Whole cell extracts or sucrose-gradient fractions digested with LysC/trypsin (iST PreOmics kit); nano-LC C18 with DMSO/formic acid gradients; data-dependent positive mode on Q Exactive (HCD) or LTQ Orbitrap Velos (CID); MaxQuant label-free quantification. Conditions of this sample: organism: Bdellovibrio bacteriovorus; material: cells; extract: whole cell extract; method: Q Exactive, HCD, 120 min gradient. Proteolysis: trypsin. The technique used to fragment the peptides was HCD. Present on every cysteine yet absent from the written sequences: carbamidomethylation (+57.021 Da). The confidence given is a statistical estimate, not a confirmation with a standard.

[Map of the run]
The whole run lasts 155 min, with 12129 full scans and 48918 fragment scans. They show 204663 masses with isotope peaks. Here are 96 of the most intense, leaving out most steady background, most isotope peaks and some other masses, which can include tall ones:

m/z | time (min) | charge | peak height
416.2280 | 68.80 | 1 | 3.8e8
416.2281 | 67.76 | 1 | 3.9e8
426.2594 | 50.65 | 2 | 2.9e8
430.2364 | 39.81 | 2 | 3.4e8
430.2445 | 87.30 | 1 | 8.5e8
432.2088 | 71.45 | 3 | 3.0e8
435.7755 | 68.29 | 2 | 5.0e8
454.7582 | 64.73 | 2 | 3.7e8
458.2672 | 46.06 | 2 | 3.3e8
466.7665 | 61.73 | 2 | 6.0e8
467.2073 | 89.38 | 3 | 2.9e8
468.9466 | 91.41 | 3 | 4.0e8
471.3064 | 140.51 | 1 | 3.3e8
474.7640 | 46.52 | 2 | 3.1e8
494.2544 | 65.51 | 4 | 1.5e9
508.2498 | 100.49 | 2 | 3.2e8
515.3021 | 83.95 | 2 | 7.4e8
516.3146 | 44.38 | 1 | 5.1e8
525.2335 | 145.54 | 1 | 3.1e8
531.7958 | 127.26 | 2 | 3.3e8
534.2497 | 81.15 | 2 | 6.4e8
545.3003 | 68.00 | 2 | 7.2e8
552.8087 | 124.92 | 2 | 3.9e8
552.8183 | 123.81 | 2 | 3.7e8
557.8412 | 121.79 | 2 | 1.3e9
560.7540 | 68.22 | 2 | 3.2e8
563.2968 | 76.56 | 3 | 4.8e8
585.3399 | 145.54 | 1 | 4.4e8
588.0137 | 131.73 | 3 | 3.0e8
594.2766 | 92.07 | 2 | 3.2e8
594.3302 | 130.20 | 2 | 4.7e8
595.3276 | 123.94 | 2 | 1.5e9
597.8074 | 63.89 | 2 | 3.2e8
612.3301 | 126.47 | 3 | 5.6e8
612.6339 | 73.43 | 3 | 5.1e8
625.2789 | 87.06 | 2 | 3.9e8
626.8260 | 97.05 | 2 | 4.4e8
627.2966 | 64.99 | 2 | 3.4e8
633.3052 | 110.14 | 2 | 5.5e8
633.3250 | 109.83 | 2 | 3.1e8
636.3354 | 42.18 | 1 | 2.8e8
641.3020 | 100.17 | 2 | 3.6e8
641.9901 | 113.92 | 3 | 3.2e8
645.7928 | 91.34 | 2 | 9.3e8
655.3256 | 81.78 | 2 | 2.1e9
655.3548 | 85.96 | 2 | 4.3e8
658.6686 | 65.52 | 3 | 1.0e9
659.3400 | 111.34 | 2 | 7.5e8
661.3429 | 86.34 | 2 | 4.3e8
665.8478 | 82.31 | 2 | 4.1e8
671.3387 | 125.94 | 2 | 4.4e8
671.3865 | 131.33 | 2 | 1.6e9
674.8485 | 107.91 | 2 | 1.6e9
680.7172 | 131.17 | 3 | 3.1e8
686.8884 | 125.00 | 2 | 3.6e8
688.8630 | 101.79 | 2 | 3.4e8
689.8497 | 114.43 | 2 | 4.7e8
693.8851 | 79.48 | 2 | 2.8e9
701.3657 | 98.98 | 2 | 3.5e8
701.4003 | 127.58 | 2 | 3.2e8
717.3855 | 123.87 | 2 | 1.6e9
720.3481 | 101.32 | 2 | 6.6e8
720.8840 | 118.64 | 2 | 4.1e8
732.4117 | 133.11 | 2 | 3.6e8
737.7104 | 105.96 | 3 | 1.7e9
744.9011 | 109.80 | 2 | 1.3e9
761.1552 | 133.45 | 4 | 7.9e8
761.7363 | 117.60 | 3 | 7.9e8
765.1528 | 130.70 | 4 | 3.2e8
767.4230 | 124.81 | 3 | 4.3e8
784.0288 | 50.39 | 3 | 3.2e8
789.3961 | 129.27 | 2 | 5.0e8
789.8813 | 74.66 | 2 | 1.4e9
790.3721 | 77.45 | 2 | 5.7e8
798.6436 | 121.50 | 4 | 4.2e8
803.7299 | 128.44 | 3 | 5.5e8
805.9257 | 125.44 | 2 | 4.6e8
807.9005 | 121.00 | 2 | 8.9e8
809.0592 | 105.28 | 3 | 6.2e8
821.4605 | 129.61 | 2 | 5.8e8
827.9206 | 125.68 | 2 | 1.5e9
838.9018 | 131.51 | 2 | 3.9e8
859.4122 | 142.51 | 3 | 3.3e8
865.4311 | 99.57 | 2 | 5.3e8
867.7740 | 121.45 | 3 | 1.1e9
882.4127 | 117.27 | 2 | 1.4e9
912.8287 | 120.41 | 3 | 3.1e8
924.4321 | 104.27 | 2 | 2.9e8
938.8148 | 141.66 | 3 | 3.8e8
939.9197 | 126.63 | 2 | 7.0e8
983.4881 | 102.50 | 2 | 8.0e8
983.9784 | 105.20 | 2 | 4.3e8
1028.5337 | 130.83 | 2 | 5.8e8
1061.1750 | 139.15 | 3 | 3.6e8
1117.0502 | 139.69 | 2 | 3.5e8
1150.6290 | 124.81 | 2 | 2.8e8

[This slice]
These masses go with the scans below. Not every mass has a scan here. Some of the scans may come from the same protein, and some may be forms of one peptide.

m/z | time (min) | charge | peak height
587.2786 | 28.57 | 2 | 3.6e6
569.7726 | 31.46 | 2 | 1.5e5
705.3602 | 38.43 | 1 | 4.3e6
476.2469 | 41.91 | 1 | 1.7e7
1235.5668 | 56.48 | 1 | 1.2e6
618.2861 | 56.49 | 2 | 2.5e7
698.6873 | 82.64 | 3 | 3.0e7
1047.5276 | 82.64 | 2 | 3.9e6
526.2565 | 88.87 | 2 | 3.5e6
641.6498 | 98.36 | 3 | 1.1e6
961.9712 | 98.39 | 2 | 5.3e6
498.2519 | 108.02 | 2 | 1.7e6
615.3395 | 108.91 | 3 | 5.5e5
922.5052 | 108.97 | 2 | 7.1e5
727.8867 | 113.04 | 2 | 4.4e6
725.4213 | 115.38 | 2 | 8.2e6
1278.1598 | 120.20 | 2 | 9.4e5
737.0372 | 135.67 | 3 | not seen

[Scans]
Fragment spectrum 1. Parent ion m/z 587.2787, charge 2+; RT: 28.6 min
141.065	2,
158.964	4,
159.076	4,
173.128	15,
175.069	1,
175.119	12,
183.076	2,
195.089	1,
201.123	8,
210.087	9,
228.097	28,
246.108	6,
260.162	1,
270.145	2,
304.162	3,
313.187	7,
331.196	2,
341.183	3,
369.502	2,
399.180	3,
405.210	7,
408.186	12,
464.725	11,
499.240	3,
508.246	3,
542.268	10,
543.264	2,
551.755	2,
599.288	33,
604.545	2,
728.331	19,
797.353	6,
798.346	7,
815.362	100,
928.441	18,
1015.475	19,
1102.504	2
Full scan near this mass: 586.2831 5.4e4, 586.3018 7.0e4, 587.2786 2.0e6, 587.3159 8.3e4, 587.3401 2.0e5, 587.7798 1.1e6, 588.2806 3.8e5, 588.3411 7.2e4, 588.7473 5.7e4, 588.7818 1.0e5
Best hit: ASSISEGHTER (0.99)
From: Right handed beta helix domain-containing protein (Bd1141, Q6MNU3)
Fragment assignments:
  815.362 y7
  599.288 y5
  228.097 b3-H2O
  728.331 y6
  1015.475 y9
  928.441 y8
  173.128 SI-CO internal
  175.119 y1
  408.186 y7 2+
  464.725 y8 2+
  542.268 y4
  201.123 SI internal
  405.210 y3
  798.346 y7-NH3
  246.108 b3
  797.353 y7-H2O
  159.076 b2
  499.240 y9-H2O 2+
  508.246 y9 2+
  399.180 y7-H2O 2+
  341.183 b4-H2O
  304.162 y2
  551.755 y10 2+
  1102.504 y10
  141.065 b2-H2O
  195.089 GH internal
  175.069 SS internal

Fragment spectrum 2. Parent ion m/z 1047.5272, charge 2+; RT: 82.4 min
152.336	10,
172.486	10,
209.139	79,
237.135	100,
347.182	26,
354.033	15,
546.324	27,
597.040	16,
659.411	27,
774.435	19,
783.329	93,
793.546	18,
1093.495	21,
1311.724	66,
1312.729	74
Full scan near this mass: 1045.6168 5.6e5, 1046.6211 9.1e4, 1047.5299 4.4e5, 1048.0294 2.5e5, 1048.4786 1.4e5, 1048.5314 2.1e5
Best hit: HVQSESDPNVNIDIGQTIK (0.90)
From: Putative membrane protein (Bd2674, Q6MJU4)
Fragment assignments:
  237.135 b2
  783.329 b7
  209.139 a2
  1312.729 y12 isotope
  1311.724 y12
  659.411 y6
  546.324 y5
  347.182 b3-H2O
  1093.495 b10
  774.435 y7

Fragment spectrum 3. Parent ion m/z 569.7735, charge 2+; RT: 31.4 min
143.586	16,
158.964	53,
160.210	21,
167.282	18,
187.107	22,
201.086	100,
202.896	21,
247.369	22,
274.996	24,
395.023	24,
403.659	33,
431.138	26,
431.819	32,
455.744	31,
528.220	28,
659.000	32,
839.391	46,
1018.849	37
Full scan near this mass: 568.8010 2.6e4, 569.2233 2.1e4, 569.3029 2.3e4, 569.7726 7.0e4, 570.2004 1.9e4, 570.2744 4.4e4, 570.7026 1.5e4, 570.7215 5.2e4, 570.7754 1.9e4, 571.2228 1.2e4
Best hit: unassigned

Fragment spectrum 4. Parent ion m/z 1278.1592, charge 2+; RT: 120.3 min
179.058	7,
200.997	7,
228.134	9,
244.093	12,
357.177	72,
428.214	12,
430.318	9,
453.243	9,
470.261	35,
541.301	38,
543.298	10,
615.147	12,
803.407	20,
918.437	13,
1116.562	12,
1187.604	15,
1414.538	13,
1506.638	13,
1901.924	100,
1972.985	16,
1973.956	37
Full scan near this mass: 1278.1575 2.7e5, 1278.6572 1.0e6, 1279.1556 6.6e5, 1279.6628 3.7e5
Best hit: INEILAPATAESSAAVVDCSAQLPK (0.90)
From: Right handed beta helix domain-containing protein (Bd1141, Q6MNU3)
Fragment assignments:
  1901.924 y19
  357.177 b3
  470.261 b4
  803.407 y7
  1187.604 y11
  918.437 y8
  244.093 NE internal
  1116.562 y10
  228.134 b2

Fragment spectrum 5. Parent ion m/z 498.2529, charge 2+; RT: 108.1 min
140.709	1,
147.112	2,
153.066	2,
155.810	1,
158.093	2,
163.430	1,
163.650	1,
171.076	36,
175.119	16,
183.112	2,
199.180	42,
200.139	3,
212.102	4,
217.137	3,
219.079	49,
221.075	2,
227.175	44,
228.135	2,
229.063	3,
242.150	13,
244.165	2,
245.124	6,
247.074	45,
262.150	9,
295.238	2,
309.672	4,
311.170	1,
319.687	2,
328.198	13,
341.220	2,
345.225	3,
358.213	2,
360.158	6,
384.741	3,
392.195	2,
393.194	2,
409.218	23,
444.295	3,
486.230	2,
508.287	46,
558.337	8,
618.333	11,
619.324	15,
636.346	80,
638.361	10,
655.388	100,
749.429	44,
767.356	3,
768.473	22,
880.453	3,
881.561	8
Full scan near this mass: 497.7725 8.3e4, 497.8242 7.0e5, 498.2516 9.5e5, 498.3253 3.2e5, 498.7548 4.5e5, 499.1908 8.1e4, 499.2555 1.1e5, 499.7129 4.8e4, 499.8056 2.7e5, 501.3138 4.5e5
Best hit: DMIQVFSR (0.99)
From: Right handed beta helix domain-containing protein (Bd1141, Q6MNU3)
Fragment assignments:
  636.346 y5
  219.079 a2
  508.287 y4
  247.074 b2
  749.429 y6
  409.218 y3
  175.119 y1
  619.324 y5-NH3
  242.150 IQ internal
  618.333 y5-H2O
  262.150 y2
  245.124 y2-NH3
  360.158 b3
  309.672 y5-H2O 2+
  229.063 b2-H2O
  200.139 QV-CO internal
  341.220 IQV internal
  392.195 y3-NH3
  158.093 y1-NH3
  228.135 QV internal
Probably co-isolated: ILIPNVGLR, charge 2, m/z 497.82; its peaks: b2 227.175, y3 345.225, y4 444.295, y5 558.337, y6 655.388, y7 768.473, y8 881.561

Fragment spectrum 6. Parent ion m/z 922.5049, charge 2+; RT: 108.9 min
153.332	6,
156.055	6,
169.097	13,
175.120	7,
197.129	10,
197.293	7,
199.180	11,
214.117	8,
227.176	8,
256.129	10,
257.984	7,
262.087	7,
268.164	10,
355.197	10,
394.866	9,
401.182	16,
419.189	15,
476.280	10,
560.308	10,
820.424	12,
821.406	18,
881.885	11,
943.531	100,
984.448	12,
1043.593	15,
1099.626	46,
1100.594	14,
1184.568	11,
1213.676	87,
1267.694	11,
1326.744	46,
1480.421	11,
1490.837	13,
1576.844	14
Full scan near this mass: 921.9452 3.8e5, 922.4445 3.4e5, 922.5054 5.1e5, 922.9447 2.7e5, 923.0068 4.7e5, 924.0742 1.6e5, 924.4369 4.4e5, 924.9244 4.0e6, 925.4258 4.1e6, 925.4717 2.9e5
Best hit: VPASYINGVGLNVASVQR (0.99)
From: Right handed beta helix domain-containing protein (Bd1141, Q6MNU3)
Fragment assignments:
  943.531 y9
  1213.676 y12
  1099.626 y11
  1326.744 y13
  1576.844 y15
  169.097 PA internal
  560.308 y5
  268.164 b3
  256.129 PAS internal
  197.129 b2
  355.197 b4
  214.117 NV internal
  175.120 y1

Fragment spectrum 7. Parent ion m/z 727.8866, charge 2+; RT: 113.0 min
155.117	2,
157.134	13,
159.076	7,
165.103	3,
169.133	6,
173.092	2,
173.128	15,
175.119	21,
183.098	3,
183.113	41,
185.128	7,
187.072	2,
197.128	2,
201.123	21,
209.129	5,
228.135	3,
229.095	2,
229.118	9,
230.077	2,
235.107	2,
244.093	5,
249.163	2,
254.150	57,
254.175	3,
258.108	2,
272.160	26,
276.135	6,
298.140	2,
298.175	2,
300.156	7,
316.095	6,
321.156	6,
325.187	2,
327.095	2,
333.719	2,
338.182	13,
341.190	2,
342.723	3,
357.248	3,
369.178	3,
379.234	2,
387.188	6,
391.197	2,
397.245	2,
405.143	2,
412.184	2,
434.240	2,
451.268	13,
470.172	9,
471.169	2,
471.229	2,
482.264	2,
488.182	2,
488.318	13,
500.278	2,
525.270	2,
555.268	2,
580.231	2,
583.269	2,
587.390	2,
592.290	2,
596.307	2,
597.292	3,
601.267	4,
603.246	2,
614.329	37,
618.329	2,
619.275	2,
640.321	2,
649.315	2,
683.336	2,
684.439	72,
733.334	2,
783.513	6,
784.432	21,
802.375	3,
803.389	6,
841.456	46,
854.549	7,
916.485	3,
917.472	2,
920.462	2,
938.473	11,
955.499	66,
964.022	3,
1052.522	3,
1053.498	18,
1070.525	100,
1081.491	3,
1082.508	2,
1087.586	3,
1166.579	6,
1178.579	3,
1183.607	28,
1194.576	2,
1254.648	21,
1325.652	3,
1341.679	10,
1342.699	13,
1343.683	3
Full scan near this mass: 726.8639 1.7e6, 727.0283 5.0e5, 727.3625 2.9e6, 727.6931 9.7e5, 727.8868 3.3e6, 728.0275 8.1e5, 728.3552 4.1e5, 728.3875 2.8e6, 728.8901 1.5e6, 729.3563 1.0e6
Best hit: LSALDNGGIYLYR (0.99)
From: Right handed beta helix domain-containing protein (Bd1141, Q6MNU3)
Fragment assignments:
  1070.525 y9
  955.499 y8
  254.150 b3-H2O
  183.113 b2-H2O
  614.329 y4
  1183.607 y10
  272.160 b3
  201.123 b2
  784.432 y6
  1254.648 y11
  175.119 y1
  1053.498 y9-NH3
  173.128 a2
  451.268 y3
  338.182 y2
  157.134 AL-CO internal
  938.473 y8-NH3
  1341.679 y12
  229.118 LD internal
  300.156 ALD internal
  185.128 AL internal
  159.076 SA internal
  1166.579 y10-NH3
  321.156 y2-NH3
  387.188 SALD internal
  597.292 b6-NH3
  1052.522 y9-H2O
  228.135 GGI internal
  434.240 y3-NH3
  482.264 b5-H2O
  596.307 b6-H2O
  230.077 DN internal
  229.095 NGG internal
  391.197 GGIY internal

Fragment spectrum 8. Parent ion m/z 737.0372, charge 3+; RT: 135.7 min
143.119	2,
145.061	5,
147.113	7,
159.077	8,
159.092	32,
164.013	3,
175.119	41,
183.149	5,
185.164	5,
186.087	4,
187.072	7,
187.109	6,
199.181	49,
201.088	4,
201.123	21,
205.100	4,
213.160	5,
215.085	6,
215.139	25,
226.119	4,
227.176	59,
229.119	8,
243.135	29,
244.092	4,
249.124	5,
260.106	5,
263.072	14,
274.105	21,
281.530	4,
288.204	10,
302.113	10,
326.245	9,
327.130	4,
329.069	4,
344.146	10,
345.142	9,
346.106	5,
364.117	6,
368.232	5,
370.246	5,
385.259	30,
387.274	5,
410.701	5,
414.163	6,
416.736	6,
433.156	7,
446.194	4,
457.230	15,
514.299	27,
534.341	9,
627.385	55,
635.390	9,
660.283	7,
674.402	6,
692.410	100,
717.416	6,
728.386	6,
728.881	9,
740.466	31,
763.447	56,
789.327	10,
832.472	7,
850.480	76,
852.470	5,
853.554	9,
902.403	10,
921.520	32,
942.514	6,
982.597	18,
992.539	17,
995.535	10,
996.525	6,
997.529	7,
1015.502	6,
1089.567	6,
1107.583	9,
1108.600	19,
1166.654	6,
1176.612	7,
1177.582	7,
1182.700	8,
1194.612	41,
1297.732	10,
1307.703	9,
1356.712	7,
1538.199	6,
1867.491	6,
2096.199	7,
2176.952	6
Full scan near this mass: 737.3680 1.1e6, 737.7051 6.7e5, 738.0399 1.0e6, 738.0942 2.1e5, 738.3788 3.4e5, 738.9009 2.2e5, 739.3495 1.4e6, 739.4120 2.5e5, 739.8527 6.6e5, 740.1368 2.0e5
Best hit: GAMWDVELISGEASAGTFVIR (0.99)
From: Putative membrane protein (Bd2674, Q6MJU4)
Fragment assignments:
  692.410 y6
  850.480 y8
  763.447 y7
  1194.612 y12
  175.119 y1
  159.092 imm. W
  921.520 y9
  243.135 EL internal
  215.139 EL-CO internal
  201.123 IS internal
  274.105 SGE internal
  457.230 DVEL internal
  288.204 y2
  302.113 WD internal
  902.403 b8
  789.327 b7
  344.146 DVE internal
  1107.583 y11
  345.142 SGEA internal
  635.390 y5
  1307.703 y13
  534.341 y4
  229.119 VE internal
  159.077 AS internal
  187.072 GE internal
  1177.582 y12-NH3
  660.283 b6
  433.156 MWD internal
  832.472 y8-H2O
  1176.612 y12-H2O
  1015.502 b9
  674.402 y6-H2O
  1089.567 y11-H2O
  416.736 y8-H2O 2+
  185.164 VI-CO internal
  370.246 y3-NH3
  260.106 b3
  145.061 SG internal
  387.274 y3
  249.124 TF internal
  213.160 VI internal
  201.088 EA internal
Probably co-isolated: ILVIDDDKDSLEILLEPLR, charge 3, m/z 737.08; its peaks: b2 227.176, b3 326.245, y3 385.259, y4 514.299, y5 627.385, y6 740.466, y7 853.554, y8 982.597, y11 1297.732

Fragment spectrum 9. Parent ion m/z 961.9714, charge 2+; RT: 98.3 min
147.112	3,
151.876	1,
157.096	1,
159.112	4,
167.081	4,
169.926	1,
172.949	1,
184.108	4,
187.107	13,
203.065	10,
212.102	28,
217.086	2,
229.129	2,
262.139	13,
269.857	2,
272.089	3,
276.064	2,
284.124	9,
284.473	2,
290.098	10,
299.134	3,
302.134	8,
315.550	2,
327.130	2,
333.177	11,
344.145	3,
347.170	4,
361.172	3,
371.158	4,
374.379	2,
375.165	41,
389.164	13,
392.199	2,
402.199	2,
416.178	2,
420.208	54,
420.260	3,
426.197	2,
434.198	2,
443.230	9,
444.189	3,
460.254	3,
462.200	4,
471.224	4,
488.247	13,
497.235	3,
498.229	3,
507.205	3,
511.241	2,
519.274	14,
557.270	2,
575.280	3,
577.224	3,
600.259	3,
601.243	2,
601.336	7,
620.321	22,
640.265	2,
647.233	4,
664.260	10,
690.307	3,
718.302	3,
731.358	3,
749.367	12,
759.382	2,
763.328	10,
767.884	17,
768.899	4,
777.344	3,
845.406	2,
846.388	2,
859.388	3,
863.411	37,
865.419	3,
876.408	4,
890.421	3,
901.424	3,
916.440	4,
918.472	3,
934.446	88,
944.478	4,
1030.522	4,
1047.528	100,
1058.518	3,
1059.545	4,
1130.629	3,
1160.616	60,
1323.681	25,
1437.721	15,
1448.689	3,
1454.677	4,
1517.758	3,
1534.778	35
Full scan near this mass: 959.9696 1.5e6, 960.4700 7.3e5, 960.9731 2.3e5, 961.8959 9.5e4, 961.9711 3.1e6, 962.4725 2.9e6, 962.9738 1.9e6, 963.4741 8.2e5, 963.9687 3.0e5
Best hit: VSDSPNYLLANETVSADK (0.99)
From: Right handed beta helix domain-containing protein (Bd1141, Q6MNU3)
Fragment assignments:
  1047.528 y10
  934.446 y9
  1160.616 y11
  420.208 y4
  375.165 PNY internal
  863.411 y8
  1534.778 y14
  212.102 PN internal
  1323.681 y12
  620.321 y6
  767.884 y14 2+
  1437.721 y13
  519.274 y5
  262.139 y2
  389.164 b4
  488.247 PNYL internal
  187.107 b2
  749.367 y7
  333.177 y3
  290.098 SDS internal
  203.065 SD internal
  763.328 b7
  284.124 b3-H2O
  302.134 b3
  601.336 PNYLL internal
  462.200 SPNY internal
  916.440 y9-H2O
  184.108 PN-CO internal
  159.112 a2
  876.408 b8
  371.158 b4-H2O
  1517.758 y14-NH3
  147.112 y1
  299.134 SPN internal
  859.388 b8-NH3
  272.089 SDS-H2O internal
  600.259 b6
  361.172 a4
  731.358 y7-H2O
  845.406 y8-H2O
  846.388 y8-NH3
  416.178 ANET internal
  759.382 y14-NH3 2+
  402.199 y4-H2O

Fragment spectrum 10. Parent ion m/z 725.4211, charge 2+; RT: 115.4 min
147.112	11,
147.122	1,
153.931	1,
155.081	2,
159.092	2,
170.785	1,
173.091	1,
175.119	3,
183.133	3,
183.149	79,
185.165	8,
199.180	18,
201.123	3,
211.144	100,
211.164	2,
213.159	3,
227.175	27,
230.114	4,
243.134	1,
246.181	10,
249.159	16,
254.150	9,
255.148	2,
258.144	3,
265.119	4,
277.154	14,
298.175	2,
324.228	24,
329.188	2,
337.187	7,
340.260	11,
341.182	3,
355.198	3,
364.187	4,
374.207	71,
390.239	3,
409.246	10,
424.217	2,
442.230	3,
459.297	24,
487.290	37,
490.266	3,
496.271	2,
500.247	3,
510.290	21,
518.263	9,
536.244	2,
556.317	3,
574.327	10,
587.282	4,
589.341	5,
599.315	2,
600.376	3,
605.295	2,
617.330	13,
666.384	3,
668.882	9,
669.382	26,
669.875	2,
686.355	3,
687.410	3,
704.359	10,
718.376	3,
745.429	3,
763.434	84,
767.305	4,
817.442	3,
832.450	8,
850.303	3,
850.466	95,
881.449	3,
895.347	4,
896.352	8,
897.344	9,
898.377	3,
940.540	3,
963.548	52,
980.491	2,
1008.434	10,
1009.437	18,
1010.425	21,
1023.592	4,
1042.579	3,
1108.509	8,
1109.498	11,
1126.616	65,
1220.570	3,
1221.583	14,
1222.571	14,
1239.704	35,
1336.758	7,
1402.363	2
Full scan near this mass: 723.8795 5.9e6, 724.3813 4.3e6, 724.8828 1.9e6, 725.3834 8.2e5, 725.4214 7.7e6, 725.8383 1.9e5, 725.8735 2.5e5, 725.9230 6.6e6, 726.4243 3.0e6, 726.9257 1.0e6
Best hit: IPLYISPGVTYVK (0.99)
From: Right handed beta helix domain-containing protein (Bd1141, Q6MNU3)
Fragment assignments:
  211.144 b2
  850.466 y8
  763.434 y7
  183.149 a2
  374.207 PLY internal
  1126.616 y10
  963.548 y9
  487.290 b4
  1239.704 y11
  324.228 b3
  459.297 a4
  510.290 y4
  249.159 LY-CO internal
  277.154 LY internal
  617.330 PGVTYV internal
  147.112 y1
  409.246 y3
  246.181 y2
  574.327 PLYIS internal
  518.263 PGVTY internal
  254.150 PGV internal
  668.882 y12 2+
  832.450 y8-H2O
  1336.758 y12
  364.187 YIS internal
  265.119 TY internal
  1023.592 b10-H2O
  341.182 SPGV internal
  258.144 GVT internal
  600.376 b5
  355.198 ISPG internal
  745.429 y7-H2O
  201.123 IS internal
  666.384 y6
  687.410 b6
  940.540 b9
  390.239 LYI internal
  155.081 PG internal
  298.175 ISP internal

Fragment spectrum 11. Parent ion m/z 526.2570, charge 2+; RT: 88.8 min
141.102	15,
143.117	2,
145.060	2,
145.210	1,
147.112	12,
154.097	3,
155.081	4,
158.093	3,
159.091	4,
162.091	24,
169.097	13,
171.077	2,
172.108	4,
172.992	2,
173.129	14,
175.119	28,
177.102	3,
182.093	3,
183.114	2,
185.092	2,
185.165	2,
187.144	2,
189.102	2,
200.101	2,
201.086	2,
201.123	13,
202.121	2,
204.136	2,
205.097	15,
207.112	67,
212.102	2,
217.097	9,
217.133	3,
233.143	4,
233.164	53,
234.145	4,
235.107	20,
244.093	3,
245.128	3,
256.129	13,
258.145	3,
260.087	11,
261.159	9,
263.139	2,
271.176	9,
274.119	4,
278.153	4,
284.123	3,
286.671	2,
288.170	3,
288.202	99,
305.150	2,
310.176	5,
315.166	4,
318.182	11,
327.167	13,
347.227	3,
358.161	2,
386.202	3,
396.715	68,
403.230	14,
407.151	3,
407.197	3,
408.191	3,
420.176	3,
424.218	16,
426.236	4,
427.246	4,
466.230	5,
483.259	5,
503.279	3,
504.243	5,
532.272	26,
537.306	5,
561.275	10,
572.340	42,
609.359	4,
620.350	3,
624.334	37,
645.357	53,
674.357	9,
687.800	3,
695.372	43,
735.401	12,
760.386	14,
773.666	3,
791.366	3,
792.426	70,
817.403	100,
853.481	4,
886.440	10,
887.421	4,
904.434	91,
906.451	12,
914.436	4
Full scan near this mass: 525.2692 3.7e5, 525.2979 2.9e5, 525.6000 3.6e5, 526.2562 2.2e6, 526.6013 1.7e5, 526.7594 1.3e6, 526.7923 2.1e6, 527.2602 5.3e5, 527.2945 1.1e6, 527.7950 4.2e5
Best hit: FSGDLEDLR (0.99)
From: Transport permease protein (yadH, Q6ML89)
Fragment assignments:
  817.403 y7
  288.202 y2
  904.434 y8
  207.112 a2
  645.357 y5
  175.119 y1
  532.272 y4
  235.107 b2
  760.386 y6
  403.230 y3
  260.087 SGD internal
  217.097 b2-H2O
  271.176 y2-NH3
  274.119 b3-H2O
  407.151 b4
  386.202 y3-NH3
  158.093 y1-NH3
  358.161 DLE internal
  145.060 SG internal

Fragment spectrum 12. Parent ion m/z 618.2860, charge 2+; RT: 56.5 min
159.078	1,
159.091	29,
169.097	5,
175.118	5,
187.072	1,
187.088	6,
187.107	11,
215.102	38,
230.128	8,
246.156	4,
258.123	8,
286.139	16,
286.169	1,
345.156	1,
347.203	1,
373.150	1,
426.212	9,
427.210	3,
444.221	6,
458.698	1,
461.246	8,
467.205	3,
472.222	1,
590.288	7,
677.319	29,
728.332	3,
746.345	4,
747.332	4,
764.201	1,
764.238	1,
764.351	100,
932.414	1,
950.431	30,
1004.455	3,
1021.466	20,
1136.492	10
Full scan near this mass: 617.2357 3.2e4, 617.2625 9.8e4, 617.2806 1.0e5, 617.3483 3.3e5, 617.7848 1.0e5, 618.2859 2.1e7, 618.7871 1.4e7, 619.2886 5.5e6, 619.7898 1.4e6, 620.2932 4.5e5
Best hit: VDAWSSENTAR (0.99)
From: Putative membrane protein (Bd2674, Q6MJU4)
Fragment assignments:
  764.351 y7
  215.102 b2
  950.431 y8
  159.091 imm. W
  677.319 y6
  1021.466 y9
  286.139 b3
  187.107 a2
  1136.492 y10
  461.246 y4
  258.123 AW internal
  230.128 AW-CO internal
  590.288 y5
  444.221 y4-NH3
  175.118 y1
  747.332 y7-NH3
  746.345 y7-H2O
  246.156 y2
  467.205 y8-NH3 2+
  345.156 AWS internal
  932.414 y8-H2O
  373.150 DAW internal
  159.078 DA-CO internal
  472.222 b4
  347.203 y3
  187.072 DA internal

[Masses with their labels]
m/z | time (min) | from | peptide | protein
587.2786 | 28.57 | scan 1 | ASSISEGHTER | Right handed beta helix domain-containing protein (Q6MNU3)
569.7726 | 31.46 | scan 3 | unknown | -
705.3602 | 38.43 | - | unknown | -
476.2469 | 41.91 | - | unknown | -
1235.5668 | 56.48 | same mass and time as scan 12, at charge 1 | VDAWSSENTAR | Putative membrane protein (Q6MJU4)
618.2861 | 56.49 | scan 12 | VDAWSSENTAR | Putative membrane protein (Q6MJU4)
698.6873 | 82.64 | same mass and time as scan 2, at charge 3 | HVQSESDPNVNIDIGQTIK | Putative membrane protein (Q6MJU4)
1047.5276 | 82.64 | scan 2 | HVQSESDPNVNIDIGQTIK | Putative membrane protein (Q6MJU4)
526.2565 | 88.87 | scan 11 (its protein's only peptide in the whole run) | FSGDLEDLR | yadH (rests on one peptide)
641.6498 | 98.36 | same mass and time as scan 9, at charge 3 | VSDSPNYLLANETVSADK | Right handed beta helix domain-containing protein (Q6MNU3)
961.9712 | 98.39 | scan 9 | VSDSPNYLLANETVSADK | Right handed beta helix domain-containing protein (Q6MNU3)
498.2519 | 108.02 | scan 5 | DMIQVFSR | Right handed beta helix domain-containing protein (Q6MNU3)
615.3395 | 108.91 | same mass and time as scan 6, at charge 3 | VPASYINGVGLNVASVQR | Right handed beta helix domain-containing protein (Q6MNU3)
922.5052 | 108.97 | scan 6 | VPASYINGVGLNVASVQR | Right handed beta helix domain-containing protein (Q6MNU3)
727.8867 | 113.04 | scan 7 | LSALDNGGIYLYR | Right handed beta helix domain-containing protein (Q6MNU3)
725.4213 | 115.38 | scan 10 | IPLYISPGVTYVK | Right handed beta helix domain-containing protein (Q6MNU3)
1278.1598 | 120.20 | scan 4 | INEILAPATAESSAAVVDCSAQLPK | Right handed beta helix domain-containing protein (Q6MNU3)
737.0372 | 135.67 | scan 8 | GAMWDVELISGEASAGTFVIR | Putative membrane protein (Q6MJU4)

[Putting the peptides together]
- Scans 1, 4, 5, 6, 7, 9 and 10: 7 peptides of Right handed beta helix domain-containing protein (Bd1141, Q6MNU3). These scans cover residues 47-71, 108-115, 158-168, 190-202, 258-270, 356-373 and 473-490 of its 546 residues.
- Scans 2, 8 and 12: 3 peptides of Putative membrane protein (Bd2674, Q6MJU4). These scans cover residues 74-103 and 108-128 of its 140 residues.